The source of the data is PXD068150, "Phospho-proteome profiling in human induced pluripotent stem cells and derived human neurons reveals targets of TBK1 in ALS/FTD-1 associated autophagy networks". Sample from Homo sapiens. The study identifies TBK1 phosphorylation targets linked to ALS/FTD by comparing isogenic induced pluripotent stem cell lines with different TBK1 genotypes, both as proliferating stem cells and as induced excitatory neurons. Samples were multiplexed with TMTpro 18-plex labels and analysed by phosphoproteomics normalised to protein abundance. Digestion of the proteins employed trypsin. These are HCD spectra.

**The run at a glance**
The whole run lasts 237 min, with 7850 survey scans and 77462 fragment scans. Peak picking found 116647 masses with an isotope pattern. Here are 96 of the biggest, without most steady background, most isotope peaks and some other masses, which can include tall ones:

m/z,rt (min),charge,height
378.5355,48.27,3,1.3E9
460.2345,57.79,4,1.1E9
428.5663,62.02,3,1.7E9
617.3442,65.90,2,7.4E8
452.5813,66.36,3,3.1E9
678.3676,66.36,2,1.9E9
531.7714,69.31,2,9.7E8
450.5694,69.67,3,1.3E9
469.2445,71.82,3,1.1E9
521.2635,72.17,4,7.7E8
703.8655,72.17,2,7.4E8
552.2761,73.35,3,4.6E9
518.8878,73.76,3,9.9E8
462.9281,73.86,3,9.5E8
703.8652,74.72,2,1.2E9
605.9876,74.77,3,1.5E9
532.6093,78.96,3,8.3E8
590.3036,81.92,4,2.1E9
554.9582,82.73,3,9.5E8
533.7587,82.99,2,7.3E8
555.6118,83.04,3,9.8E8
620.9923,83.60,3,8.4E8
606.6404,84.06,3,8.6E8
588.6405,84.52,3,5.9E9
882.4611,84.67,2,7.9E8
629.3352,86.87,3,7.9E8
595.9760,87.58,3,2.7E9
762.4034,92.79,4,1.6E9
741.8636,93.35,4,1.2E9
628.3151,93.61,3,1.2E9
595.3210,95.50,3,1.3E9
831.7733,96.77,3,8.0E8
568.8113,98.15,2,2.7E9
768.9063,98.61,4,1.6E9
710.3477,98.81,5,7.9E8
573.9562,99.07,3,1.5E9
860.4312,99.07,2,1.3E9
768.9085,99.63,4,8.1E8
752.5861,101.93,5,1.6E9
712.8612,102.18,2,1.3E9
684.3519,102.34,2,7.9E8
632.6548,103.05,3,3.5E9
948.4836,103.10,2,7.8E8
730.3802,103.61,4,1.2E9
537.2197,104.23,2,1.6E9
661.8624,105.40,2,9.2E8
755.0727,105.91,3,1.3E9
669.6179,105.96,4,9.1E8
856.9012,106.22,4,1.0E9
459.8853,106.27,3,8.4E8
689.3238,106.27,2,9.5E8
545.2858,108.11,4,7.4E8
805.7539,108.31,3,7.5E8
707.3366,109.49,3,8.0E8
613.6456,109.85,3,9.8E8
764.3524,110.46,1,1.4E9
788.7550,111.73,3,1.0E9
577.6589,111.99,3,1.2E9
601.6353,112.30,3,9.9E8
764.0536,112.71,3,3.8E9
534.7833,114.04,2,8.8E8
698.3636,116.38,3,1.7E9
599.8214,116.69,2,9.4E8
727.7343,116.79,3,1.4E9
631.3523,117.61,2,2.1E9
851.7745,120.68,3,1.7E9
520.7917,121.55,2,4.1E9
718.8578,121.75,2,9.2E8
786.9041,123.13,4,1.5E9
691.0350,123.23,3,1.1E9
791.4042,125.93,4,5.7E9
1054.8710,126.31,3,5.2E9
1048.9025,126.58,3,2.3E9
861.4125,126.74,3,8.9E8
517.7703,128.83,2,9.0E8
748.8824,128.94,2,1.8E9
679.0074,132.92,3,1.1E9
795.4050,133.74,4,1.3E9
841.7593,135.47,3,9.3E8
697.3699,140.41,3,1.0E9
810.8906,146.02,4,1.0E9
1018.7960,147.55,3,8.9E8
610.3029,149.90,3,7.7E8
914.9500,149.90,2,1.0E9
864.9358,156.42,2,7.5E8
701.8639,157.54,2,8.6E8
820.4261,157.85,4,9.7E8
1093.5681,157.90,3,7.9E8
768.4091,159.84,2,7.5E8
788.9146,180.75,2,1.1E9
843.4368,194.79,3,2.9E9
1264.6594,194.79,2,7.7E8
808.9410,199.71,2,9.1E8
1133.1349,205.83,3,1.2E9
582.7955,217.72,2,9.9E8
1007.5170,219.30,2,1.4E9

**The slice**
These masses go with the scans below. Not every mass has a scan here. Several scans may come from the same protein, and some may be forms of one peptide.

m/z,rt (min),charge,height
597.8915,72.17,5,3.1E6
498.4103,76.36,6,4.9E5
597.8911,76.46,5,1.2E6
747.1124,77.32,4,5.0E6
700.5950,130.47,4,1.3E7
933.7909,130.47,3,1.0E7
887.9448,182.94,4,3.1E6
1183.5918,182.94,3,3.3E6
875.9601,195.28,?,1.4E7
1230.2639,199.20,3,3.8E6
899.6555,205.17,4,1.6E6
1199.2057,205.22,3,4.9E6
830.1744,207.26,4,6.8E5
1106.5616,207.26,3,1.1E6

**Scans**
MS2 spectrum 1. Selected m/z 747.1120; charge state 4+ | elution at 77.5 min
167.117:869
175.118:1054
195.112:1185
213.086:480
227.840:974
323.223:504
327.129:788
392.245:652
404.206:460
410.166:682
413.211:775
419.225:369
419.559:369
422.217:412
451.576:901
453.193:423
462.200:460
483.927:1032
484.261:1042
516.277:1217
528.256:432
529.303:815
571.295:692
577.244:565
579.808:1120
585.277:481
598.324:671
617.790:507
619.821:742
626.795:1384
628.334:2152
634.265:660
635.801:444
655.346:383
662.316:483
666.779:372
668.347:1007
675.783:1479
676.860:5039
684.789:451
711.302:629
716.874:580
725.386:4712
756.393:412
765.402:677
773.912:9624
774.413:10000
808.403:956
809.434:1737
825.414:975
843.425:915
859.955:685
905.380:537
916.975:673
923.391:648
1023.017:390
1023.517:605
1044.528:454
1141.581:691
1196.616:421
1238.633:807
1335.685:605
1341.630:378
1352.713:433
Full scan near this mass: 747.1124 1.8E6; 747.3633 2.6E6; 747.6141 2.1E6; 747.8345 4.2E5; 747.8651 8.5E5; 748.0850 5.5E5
Match: [+304.2071]-SHSGTS[+79.9663]PDNTAPPPPPPRPQPSHSR (50%); [+304.2071]-SHS[+79.9663]GTSPDNTAPPPPPPRPQPSHSR (40%)
Ion assignments, assuming the first: 175.12 y1+, 808.40 y7+, 579.81 y10++, 628.33 y11++, 419.23 y11+++, 1352.71 y12+, 676.86 y12++, 451.58 y12+++, 725.39 y13++, 483.93 y13+++, 773.91 y14++, 516.28 y14+++, 809.43 y15++, 859.96 y16++, 916.98 y17++, 1023.02 y19++, 392.25 b1+, 529.30 b2+, 577.24 b8++, 634.27 b9++, 684.79 b10++, 1044.53 y9-NH3+, 1141.58 y10-NH3+, 571.30 y10-NH3++, 1238.63 y11-NH3+, 619.82 y11-NH3++, 1335.69 y12-NH3+, 668.35 y12-NH3++, 716.87 y13-NH3++, 765.40 y14-NH3++, 598.32 b3-H2O+, 655.35 b4-H2O+, 756.39 b5-H2O+, 843.43 b6-H3PO4+, 923.39 b6-H2O+, 422.22 b6-H3PO4++, 462.20 b6-H2O++, 528.26 b8-H3PO4++, 585.28 b9-H3PO4++, 635.80 b10-H3PO4++, 675.78 b10-H2O++, 1341.63 b11-H3PO4+, 711.30 b11-H2O++, 167.12 int PP-CO, 195.11 int PP, 213.09 int PD, 327.13 int PDN, 419.56 y11+++ iso1, 484.26 y13+++ iso1, 774.41 y14++ iso1, 1023.52 y19++ iso1

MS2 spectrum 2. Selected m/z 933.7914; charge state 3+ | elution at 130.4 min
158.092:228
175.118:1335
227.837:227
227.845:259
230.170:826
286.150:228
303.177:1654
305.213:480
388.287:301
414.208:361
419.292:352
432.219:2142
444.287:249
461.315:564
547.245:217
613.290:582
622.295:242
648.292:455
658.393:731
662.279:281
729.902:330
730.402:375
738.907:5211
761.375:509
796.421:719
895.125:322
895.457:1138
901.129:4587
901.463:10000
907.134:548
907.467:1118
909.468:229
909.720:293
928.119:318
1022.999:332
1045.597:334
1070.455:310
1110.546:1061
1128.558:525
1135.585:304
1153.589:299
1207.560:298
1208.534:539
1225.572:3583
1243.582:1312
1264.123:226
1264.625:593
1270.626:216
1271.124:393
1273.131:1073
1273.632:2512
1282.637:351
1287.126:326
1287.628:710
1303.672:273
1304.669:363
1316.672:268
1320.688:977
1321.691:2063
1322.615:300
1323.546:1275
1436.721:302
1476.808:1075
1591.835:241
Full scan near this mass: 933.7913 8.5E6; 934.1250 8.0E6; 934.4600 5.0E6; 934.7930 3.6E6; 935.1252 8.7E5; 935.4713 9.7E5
Match: [+304.2071]-RQS[+79.9663]SSYDDPWK[+304.2071]ITDEQR (50%); [+304.2071]-RQSSS[+79.9663]YDDPWK[+304.2071]ITDEQR (25%); [+304.2071]-RQSS[+79.9663]SYDDPWK[+304.2071]ITDEQR (20%)
Ion assignments, assuming the first: 175.12 y1+, 303.18 y2+, 432.22 y3+, 547.25 y4+, 648.29 y5+, 761.38 y6+, 1476.81 y9+, 738.91 y9++, 1591.84 y10+, 796.42 y10++, 461.32 b1+, 1323.55 b8+, 662.28 b8++, 158.09 y1-NH3+, 286.15 y2-NH3+, 414.21 y3-H2O+, 729.90 y9-H2O++, 730.40 y9-NH3++, 658.39 b3-H3PO4+, 1110.55 b7-H3PO4+, 1225.57 b8-H3PO4+, 613.29 b8-H3PO4++, 1322.62 b9-H3PO4+, 1135.59 b14-H3PO4++, 901.13 precursor-H3PO4+++, 928.12 precursor-NH3+++, 1045.60 int PWK[+304.2071]ITD, 305.21 cleaved tag, 901.46 precursor-H3PO4+++ iso1

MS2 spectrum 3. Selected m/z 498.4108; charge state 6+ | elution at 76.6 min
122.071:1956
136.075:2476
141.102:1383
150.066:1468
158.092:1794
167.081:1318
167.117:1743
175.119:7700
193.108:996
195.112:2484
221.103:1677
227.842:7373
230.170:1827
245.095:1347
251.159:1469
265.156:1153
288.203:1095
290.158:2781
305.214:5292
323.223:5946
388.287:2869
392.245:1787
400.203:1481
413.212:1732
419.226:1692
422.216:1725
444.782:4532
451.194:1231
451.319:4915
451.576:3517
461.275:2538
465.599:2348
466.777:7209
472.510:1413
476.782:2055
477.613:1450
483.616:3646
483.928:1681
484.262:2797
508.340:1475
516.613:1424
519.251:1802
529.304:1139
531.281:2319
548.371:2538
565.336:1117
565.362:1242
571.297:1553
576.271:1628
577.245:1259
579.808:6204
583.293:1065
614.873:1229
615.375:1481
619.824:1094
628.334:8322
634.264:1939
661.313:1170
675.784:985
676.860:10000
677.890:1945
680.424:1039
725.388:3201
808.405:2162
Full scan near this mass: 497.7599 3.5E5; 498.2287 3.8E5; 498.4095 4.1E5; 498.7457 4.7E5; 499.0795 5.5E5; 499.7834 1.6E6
Match: [+304.2071]-SHS[+79.9663]GTSPDNTAPPPPPPRPQPSHSR (75%); [+304.2071]-SHSGTS[+79.9663]PDNTAPPPPPPRPQPSHSR (15%); [+304.2071]-SHSGT[+79.9663]SPDNTAPPPPPPRPQPSHSR (5%)
Ion assignments, assuming the first: 175.12 y1+, 583.29 y5+, 808.41 y7+, 531.28 y9++, 579.81 y10++, 628.33 y11++, 419.23 y11+++, 676.86 y12++, 451.58 y12+++, 725.39 y13++, 483.93 y13+++, 392.25 b1+, 529.30 b2+, 265.16 b2++, 577.25 b8++, 634.26 b9++, 158.09 y1-NH3+, 571.30 y10-NH3++, 619.82 y11-NH3++, 422.22 b6-H3PO4++, 675.78 b10-H2O++, 305.21 cleaved tag, 484.26 y13+++ iso1

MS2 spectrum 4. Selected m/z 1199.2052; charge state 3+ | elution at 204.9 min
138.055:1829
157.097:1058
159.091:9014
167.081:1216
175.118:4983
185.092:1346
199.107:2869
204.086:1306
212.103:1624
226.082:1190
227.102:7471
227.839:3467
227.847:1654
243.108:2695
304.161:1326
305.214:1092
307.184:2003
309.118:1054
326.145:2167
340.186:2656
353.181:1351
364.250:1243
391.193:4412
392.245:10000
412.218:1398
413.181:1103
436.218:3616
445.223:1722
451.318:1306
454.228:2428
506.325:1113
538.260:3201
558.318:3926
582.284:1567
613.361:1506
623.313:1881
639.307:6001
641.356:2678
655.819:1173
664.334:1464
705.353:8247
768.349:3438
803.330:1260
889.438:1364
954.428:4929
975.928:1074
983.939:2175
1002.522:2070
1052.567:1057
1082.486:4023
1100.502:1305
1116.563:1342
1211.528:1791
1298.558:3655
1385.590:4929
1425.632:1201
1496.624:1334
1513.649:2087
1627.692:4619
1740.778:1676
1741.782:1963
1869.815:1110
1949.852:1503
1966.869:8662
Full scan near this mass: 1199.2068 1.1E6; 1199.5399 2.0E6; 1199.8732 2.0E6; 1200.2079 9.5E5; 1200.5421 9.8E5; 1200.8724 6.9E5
Match: [+304.2071]-SPS[+79.9663]M[+15.9949]PSLNQTWPELNQSSEQWETFSER (95%)
Ion assignments: 175.12 y1+, 304.16 y2+, 391.19 y3+, 538.26 y4+, 639.31 y5+, 768.35 y6+, 954.43 y7+, 1082.49 y8+, 1211.53 y9+, 1298.56 y10+, 1385.59 y11+, 1513.65 y12+, 1627.69 y13+, 1740.78 y14+, 1869.82 y15+, 1966.87 y16+, 983.94 y16++, 392.25 b1+, 803.33 b4+, 1100.50 b7+, 1496.62 y12-NH3+, 1949.85 y16-NH3+, 558.32 b3-H3PO4+, 705.35 b4-H3PO4+, 889.44 b6-H3PO4+, 1002.52 b7-H3PO4+, 1116.56 b8-H3PO4+, 1425.63 b10-H2O+, 364.25 a1+, 157.10 int PS-CO, 167.08 int PS-H2O, 185.09 int PS, 199.11 int PE-CO, 227.10 int PE, 243.11 int NQ, 340.19 int PEL, 412.22 int PSLN, 413.18 int WPE, 454.23 int PELN, 582.28 int PELNQ, 159.09 imm(W), 305.21 cleaved tag, 1741.78 y14+ iso1

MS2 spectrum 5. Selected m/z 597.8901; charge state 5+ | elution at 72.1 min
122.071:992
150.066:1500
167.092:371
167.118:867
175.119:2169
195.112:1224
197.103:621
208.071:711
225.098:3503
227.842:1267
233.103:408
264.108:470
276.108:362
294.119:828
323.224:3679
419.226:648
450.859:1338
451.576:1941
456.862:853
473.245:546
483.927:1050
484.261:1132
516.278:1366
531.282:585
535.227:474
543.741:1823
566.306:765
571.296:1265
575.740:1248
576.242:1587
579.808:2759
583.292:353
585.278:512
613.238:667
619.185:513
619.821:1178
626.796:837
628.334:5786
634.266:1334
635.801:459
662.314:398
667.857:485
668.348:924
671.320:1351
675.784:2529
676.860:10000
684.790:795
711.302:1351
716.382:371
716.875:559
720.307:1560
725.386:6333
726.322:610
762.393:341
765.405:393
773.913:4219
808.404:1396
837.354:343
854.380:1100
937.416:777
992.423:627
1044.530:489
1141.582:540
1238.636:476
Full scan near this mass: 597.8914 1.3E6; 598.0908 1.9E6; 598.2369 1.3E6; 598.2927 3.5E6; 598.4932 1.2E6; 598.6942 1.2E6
Match: [+304.2071]-S[+79.9663]HSGTSPDNTAPPPPPPRPQPSHSR (75%); [+304.2071]-SHS[+79.9663]GTSPDNTAPPPPPPRPQPSHSR (15%)
Ion assignments, assuming the first: 175.12 y1+, 583.29 y5+, 808.40 y7+, 531.28 y9++, 579.81 y10++, 628.33 y11++, 419.23 y11+++, 676.86 y12++, 451.58 y12+++, 725.39 y13++, 483.93 y13+++, 773.91 y14++, 516.28 y14+++, 634.27 b9++, 684.79 b10++, 720.31 b11++, 1044.53 y9-NH3+, 1141.58 y10-NH3+, 571.30 y10-NH3++, 1238.64 y11-NH3+, 619.82 y11-NH3++, 667.86 y12-H2O++, 668.35 y12-NH3++, 716.38 y13-H2O++, 716.88 y13-NH3++, 765.41 y14-NH3++, 585.28 b9-H3PO4++, 635.80 b10-H3PO4++, 675.78 b10-H2O++, 671.32 b11-H3PO4++, 711.30 b11-H2O++, 167.12 int PP-CO, 195.11 int PP, 197.10 int HS-CO, 225.10 int HS, 484.26 y13+++ iso1

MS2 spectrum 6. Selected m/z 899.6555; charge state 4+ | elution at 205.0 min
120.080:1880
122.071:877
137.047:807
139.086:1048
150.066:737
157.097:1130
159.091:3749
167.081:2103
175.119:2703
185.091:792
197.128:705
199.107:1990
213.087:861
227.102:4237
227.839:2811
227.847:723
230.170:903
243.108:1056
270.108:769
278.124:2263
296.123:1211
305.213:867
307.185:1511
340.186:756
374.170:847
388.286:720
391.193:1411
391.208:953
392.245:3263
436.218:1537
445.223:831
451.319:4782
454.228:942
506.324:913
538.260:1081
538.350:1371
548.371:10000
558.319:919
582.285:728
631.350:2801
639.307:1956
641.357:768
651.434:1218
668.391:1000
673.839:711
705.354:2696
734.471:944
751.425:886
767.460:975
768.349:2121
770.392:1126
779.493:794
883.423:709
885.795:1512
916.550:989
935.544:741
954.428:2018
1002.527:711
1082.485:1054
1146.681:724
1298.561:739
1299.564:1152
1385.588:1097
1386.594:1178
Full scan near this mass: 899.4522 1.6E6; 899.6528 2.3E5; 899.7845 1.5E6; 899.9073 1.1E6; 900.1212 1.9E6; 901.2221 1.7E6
Same neutral mass as scan 4, in a different charge state and at about the same time. Recurring here: that scan's y3+, y4+, y5+, y6+, y7+, y8+, y10+ and y11+.
Match: [+304.2071]-SPS[+79.9663]M[+15.9949]PSLNQTWPELNQSSEQWETFSER (85%); [+304.2071]-SPSM[+15.9949]PS[+79.9663]LNQTWPELNQSSEQWETFSER (10%)
Ion assignments, assuming the first: 175.12 y1+, 391.19 y3+, 538.26 y4+, 639.31 y5+, 768.35 y6+, 954.43 y7+, 1082.49 y8+, 1298.56 y10+, 1385.59 y11+, 392.25 b1+, 374.17 y3-NH3+, 558.32 b3-H3PO4+, 705.35 b4-H3PO4+, 1002.53 b7-H3PO4+, 340.19 int PEL, 454.23 int PELN, 582.29 int PELNQ, 120.08 imm(F), 159.09 imm(W), 305.21 cleaved tag, 1299.56 y10+ iso1, 1386.59 y11+ iso1

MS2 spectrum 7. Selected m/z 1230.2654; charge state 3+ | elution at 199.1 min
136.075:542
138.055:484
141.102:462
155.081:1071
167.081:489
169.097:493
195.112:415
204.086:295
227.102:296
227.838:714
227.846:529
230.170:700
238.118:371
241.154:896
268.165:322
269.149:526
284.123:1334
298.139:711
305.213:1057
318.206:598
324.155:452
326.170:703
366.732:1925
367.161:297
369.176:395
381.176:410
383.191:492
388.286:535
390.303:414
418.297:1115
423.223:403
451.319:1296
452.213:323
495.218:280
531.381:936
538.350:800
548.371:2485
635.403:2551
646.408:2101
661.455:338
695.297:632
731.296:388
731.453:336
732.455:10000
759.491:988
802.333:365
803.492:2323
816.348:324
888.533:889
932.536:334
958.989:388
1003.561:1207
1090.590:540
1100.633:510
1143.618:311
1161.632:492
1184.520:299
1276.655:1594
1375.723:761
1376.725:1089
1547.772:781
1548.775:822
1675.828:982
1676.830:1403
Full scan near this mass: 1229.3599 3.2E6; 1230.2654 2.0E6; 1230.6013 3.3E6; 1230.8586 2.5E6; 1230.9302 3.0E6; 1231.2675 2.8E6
Match: [+304.2071]-LIDLEDSADVGDQPGEVGYSGS[+79.9663]PAEAPPSK[+304.2071] (70%); [+304.2071]-LIDLEDSADVGDQPGEVGYS[+79.9663]GSPAEAPPSK[+304.2071] (25%)
Ion assignments, assuming the first: 451.32 y1+, 538.35 y2+, 635.40 y3+, 318.21 y3++, 732.46 y4+, 366.73 y4++, 803.49 y5+, 932.54 y6+, 1100.63 y8+, 418.30 b1+, 531.38 b2+, 646.41 b3+, 759.49 b4+, 888.53 b5+, 1003.56 b6+, 1090.59 b7+, 1161.63 b8+, 1276.66 b9+, 1375.72 b10+, 1547.77 b12+, 1675.83 b13+, 1143.62 b8-H2O+, 390.30 a1+, 141.10 int PA-CO, 155.08 int PG, 169.10 int PA, 195.11 int PP, 284.12 int PGE, 298.14 int PAE, 369.18 int PAEA, 383.19 int PGEV, 136.08 imm(Y), 305.21 cleaved tag, 1376.73 b10+ iso1, 1548.78 b12+ iso1, 1676.83 b13+ iso1

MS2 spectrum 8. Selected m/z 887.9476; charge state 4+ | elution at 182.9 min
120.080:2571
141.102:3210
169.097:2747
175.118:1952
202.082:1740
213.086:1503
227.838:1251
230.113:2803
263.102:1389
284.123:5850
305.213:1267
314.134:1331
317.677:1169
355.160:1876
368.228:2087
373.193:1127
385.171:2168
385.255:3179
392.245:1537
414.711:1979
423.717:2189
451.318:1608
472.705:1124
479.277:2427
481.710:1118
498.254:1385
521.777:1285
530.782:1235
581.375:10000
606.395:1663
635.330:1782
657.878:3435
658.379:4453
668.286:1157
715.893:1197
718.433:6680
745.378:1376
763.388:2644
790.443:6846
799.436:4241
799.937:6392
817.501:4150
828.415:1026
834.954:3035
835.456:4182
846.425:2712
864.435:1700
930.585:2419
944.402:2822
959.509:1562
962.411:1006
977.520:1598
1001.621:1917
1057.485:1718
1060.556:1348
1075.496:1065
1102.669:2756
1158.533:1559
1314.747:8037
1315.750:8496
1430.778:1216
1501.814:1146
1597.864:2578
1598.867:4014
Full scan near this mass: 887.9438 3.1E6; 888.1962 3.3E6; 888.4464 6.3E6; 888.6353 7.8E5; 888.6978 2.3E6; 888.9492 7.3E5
Match: [+304.2071]-SSS[+79.9663]SQTLTQFDSNIAPADPDTAIVHPVPIR (70%); [+304.2071]-SSSS[+79.9663]QTLTQFDSNIAPADPDTAIVHPVPIR (25%)
Ion assignments, assuming the first: 175.12 y1+, 385.26 y3+, 581.38 y5+, 718.43 y6+, 817.50 y7+, 930.59 y8+, 1001.62 y9+, 1102.67 y10+, 368.23 y10+++, 1314.75 y12+, 657.88 y12++, 1597.86 y15+, 799.44 y15++, 834.95 y16++, 392.25 b1+, 479.28 b2+, 962.41 b6+, 1075.50 b7+, 635.33 b4-H3PO4+, 763.39 b5-H3PO4+, 864.44 b6-H3PO4+, 944.40 b6-H2O+, 977.52 b7-H3PO4+, 1057.49 b7-H2O+, 1158.53 b8-H2O+, 141.10 int AP-CO, 169.10 int AP, 202.08 int SN, 213.09 int DP, 230.11 int QT, 263.10 int FD, 284.12 int PAD, 314.13 int PDT, 355.16 int APAD, 385.17 int PDTA, 498.25 int PDTAI, 120.08 imm(F), 305.21 cleaved tag, 658.38 y12++ iso1, 799.94 y15++ iso1, 835.46 y16++ iso1, 1315.75 y12+ iso1, 1598.87 y15+ iso1

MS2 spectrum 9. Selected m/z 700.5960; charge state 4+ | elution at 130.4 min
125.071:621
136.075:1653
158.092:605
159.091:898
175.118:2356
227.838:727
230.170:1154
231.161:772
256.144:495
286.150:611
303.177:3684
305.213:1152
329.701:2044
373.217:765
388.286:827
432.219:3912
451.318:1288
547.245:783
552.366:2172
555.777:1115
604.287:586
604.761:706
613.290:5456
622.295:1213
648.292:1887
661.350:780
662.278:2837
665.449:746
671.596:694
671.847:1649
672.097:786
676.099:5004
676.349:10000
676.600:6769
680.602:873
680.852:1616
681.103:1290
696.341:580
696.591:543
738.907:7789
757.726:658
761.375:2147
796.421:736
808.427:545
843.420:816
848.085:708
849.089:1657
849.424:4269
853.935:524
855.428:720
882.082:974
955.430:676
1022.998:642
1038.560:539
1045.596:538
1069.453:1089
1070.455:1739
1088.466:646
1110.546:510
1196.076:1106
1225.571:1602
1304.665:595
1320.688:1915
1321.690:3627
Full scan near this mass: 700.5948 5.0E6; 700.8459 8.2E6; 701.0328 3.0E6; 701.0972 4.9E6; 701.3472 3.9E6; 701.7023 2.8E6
Match: [+304.2071]-RQS[+79.9663]SSYDDPWK[+304.2071]ITDEQR (95%)
Ion assignments: 175.12 y1+, 303.18 y2+, 432.22 y3+, 547.25 y4+, 648.29 y5+, 761.38 y6+, 738.91 y9++, 796.42 y10++, 853.94 y11++, 231.16 b1++, 604.76 b7++, 662.28 b8++, 158.09 y1-NH3+, 286.15 y2-NH3+, 329.70 b3-H3PO4++, 373.22 b4-H3PO4++, 1110.55 b7-H3PO4+, 555.78 b7-H3PO4++, 1225.57 b8-H3PO4+, 613.29 b8-H3PO4++, 676.10 precursor-H3PO4++++, 696.34 precursor-NH3++++, 1045.60 int PWK[+304.2071]ITD, 136.08 imm(Y), 159.09 imm(W), 305.21 cleaved tag, 676.35 precursor-H3PO4++++ iso1, 676.60 precursor-H3PO4++++ iso2, 696.59 precursor-NH3++++ iso1

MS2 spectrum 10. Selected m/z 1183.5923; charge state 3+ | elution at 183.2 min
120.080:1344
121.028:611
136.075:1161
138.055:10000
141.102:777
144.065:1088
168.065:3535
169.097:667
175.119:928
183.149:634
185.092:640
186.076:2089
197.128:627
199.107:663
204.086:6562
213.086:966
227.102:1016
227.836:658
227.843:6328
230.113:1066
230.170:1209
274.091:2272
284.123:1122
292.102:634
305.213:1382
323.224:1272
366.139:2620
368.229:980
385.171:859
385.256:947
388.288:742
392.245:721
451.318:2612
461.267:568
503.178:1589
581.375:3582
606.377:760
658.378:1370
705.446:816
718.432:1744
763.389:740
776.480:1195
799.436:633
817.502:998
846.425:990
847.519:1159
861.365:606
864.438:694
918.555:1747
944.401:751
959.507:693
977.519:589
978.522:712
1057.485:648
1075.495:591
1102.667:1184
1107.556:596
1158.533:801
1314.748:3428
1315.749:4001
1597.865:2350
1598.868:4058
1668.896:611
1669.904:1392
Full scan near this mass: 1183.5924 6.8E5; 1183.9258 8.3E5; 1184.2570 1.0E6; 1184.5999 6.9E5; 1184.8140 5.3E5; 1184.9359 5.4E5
Match: [+304.2071]-SS[+79.9663]SSQTLTQFDSNIAPADPDTAIVHPVPIR (45%); [+304.2071]-SSS[+79.9663]SQTLTQFDSNIAPADPDTAIVHPVPIR (25%); [+304.2071]-SSSS[+79.9663]QTLTQFDSNIAPADPDTAIVHPVPIR (15%); something unlisted (15%)
Ion assignments, assuming the first: 175.12 y1+, 385.26 y3+, 581.38 y5+, 718.43 y6+, 817.50 y7+, 1102.67 y10+, 1314.75 y12+, 1597.87 y15+, 799.44 y15++, 1668.90 y16+, 392.25 b1+, 861.37 b5+, 1075.50 b7+, 368.23 y3-NH3+, 461.27 b2-H3PO4+, 763.39 b5-H3PO4+, 864.44 b6-H3PO4+, 944.40 b6-H2O+, 977.52 b7-H3PO4+, 1057.49 b7-H2O+, 1158.53 b8-H2O+, 284.12 int PAD, 385.17 int PDTA, 120.08 imm(F), 305.21 cleaved tag, 978.52 b7-H3PO4+ iso1, 1315.75 y12+ iso1, 1598.87 y15+ iso1

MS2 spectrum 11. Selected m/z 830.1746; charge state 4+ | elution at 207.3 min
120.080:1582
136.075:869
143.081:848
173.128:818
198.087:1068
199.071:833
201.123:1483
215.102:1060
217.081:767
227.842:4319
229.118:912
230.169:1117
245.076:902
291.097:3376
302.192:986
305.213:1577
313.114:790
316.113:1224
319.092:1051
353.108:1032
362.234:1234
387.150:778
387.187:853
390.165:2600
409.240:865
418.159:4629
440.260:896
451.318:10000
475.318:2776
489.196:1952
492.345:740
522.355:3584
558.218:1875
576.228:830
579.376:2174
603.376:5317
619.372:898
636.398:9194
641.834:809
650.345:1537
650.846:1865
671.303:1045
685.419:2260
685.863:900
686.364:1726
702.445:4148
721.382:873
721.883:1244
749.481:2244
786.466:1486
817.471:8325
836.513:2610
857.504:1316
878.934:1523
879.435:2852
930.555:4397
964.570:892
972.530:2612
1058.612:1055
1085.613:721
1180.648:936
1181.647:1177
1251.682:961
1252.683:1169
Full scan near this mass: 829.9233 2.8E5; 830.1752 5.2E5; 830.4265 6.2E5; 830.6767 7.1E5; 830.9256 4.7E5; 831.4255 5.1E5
Match: [+304.2071]-GLQVDLQS[+79.9663]DGAAAEDIVASEQSLGQK[+304.2071] (99%)
Ion assignments: 451.32 y1+, 579.38 y2+, 636.40 y3+, 749.48 y4+, 836.51 y5+, 964.57 y6+, 1180.65 y8+, 1251.68 y9+, 362.23 b1+, 475.32 b2+, 603.38 b3+, 702.45 b4+, 817.47 b5+, 930.56 b6+, 1058.61 b7+, 619.37 y3-NH3+, 685.42 b4-NH3+, 143.08 int AA, 173.13 int SL-CO, 199.07 int SE-H2O, 201.12 int SL, 215.10 int VD, 217.08 int SE, 229.12 int DL, 245.08 int ED, 316.11 int AED, 387.15 int AAED, 387.19 int VASE, 305.21 cleaved tag, 1181.65 y8+ iso1, 1252.68 y9+ iso1

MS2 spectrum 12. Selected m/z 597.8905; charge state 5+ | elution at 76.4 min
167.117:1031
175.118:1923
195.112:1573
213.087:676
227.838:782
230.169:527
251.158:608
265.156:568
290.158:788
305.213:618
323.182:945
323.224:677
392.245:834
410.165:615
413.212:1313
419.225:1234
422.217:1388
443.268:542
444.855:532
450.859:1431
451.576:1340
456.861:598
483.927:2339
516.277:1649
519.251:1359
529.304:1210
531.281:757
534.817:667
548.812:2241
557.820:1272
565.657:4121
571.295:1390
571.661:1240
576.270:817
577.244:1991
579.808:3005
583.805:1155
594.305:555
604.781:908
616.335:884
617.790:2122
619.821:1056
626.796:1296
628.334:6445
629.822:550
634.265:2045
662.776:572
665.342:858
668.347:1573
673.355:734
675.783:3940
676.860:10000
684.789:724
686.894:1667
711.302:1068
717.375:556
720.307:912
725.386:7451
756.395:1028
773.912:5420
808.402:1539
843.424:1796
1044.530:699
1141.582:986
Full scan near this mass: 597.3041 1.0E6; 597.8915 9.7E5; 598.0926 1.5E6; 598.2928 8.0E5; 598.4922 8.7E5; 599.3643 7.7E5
Match: [+304.2071]-SHSGTS[+79.9663]PDNTAPPPPPPRPQPSHSR (75%); [+304.2071]-SHSGT[+79.9663]SPDNTAPPPPPPRPQPSHSR (25%)
Ion assignments, assuming the first: 175.12 y1+, 808.40 y7+, 531.28 y9++, 579.81 y10++, 628.33 y11++, 419.23 y11+++, 676.86 y12++, 451.58 y12+++, 725.39 y13++, 483.93 y13+++, 773.91 y14++, 516.28 y14+++, 392.25 b1+, 529.30 b2+, 265.16 b2++, 616.34 b3+, 673.36 b4+, 577.24 b8++, 634.27 b9++, 684.79 b10++, 720.31 b11++, 1044.53 y9-NH3+, 1141.58 y10-NH3+, 571.30 y10-NH3++, 619.82 y11-NH3++, 668.35 y12-NH3++, 756.40 b5-H2O+, 843.42 b6-H3PO4+, 422.22 b6-H3PO4++, 675.78 b10-H2O++, 711.30 b11-H2O++, 167.12 int PP-CO, 195.11 int PP, 213.09 int PD, 305.21 cleaved tag

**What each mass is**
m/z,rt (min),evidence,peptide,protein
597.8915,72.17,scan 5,[+304.2071]-S[+79.9663]HSGTSPDNTAPPPPPPRPQPSHSR (site uncertain),REPS1
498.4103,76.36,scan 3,[+304.2071]-SHS[+79.9663]GTSPDNTAPPPPPPRPQPSHSR (site uncertain),REPS1
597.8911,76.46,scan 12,[+304.2071]-SHSGTS[+79.9663]PDNTAPPPPPPRPQPSHSR (site uncertain),REPS1
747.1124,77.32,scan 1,[+304.2071]-SHSGTS[+79.9663]PDNTAPPPPPPRPQPSHSR (site uncertain),REPS1
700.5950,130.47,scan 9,[+304.2071]-RQS[+79.9663]SSYDDPWK[+304.2071]ITDEQR,REPS1
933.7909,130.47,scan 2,[+304.2071]-RQS[+79.9663]SSYDDPWK[+304.2071]ITDEQR (site uncertain),REPS1
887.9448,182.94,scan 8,[+304.2071]-SSS[+79.9663]SQTLTQFDSNIAPADPDTAIVHPVPIR (site uncertain),REPS1
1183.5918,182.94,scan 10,[+304.2071]-SS[+79.9663]SSQTLTQFDSNIAPADPDTAIVHPVPIR (site uncertain),REPS1
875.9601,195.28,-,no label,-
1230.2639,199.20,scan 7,[+304.2071]-LIDLEDSADVGDQPGEVGYSGS[+79.9663]PAEAPPSK[+304.2071] (site uncertain),REPS1
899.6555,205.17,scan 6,[+304.2071]-SPS[+79.9663]M[+15.9949]PSLNQTWPELNQSSEQWETFSER (site uncertain),REPS1
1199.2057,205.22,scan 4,[+304.2071]-SPS[+79.9663]M[+15.9949]PSLNQTWPELNQSSEQWETFSER,REPS1
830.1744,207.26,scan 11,[+304.2071]-GLQVDLQS[+79.9663]DGAAAEDIVASEQSLGQK[+304.2071],MCM4
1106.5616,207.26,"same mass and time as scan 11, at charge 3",[+304.2071]-GLQVDLQS[+79.9663]DGAAAEDIVASEQSLGQK[+304.2071],MCM4

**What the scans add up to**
- Scans 1, 2, 3, 4, 5, 6, 7, 8, 9, 10 and 12: 5 peptides of RalBP1-associated Eps domain-containing protein 1 (REPS1, Q96D71). These scans cover residues 270-286, 371-457 and 535-559 of its 796 residues.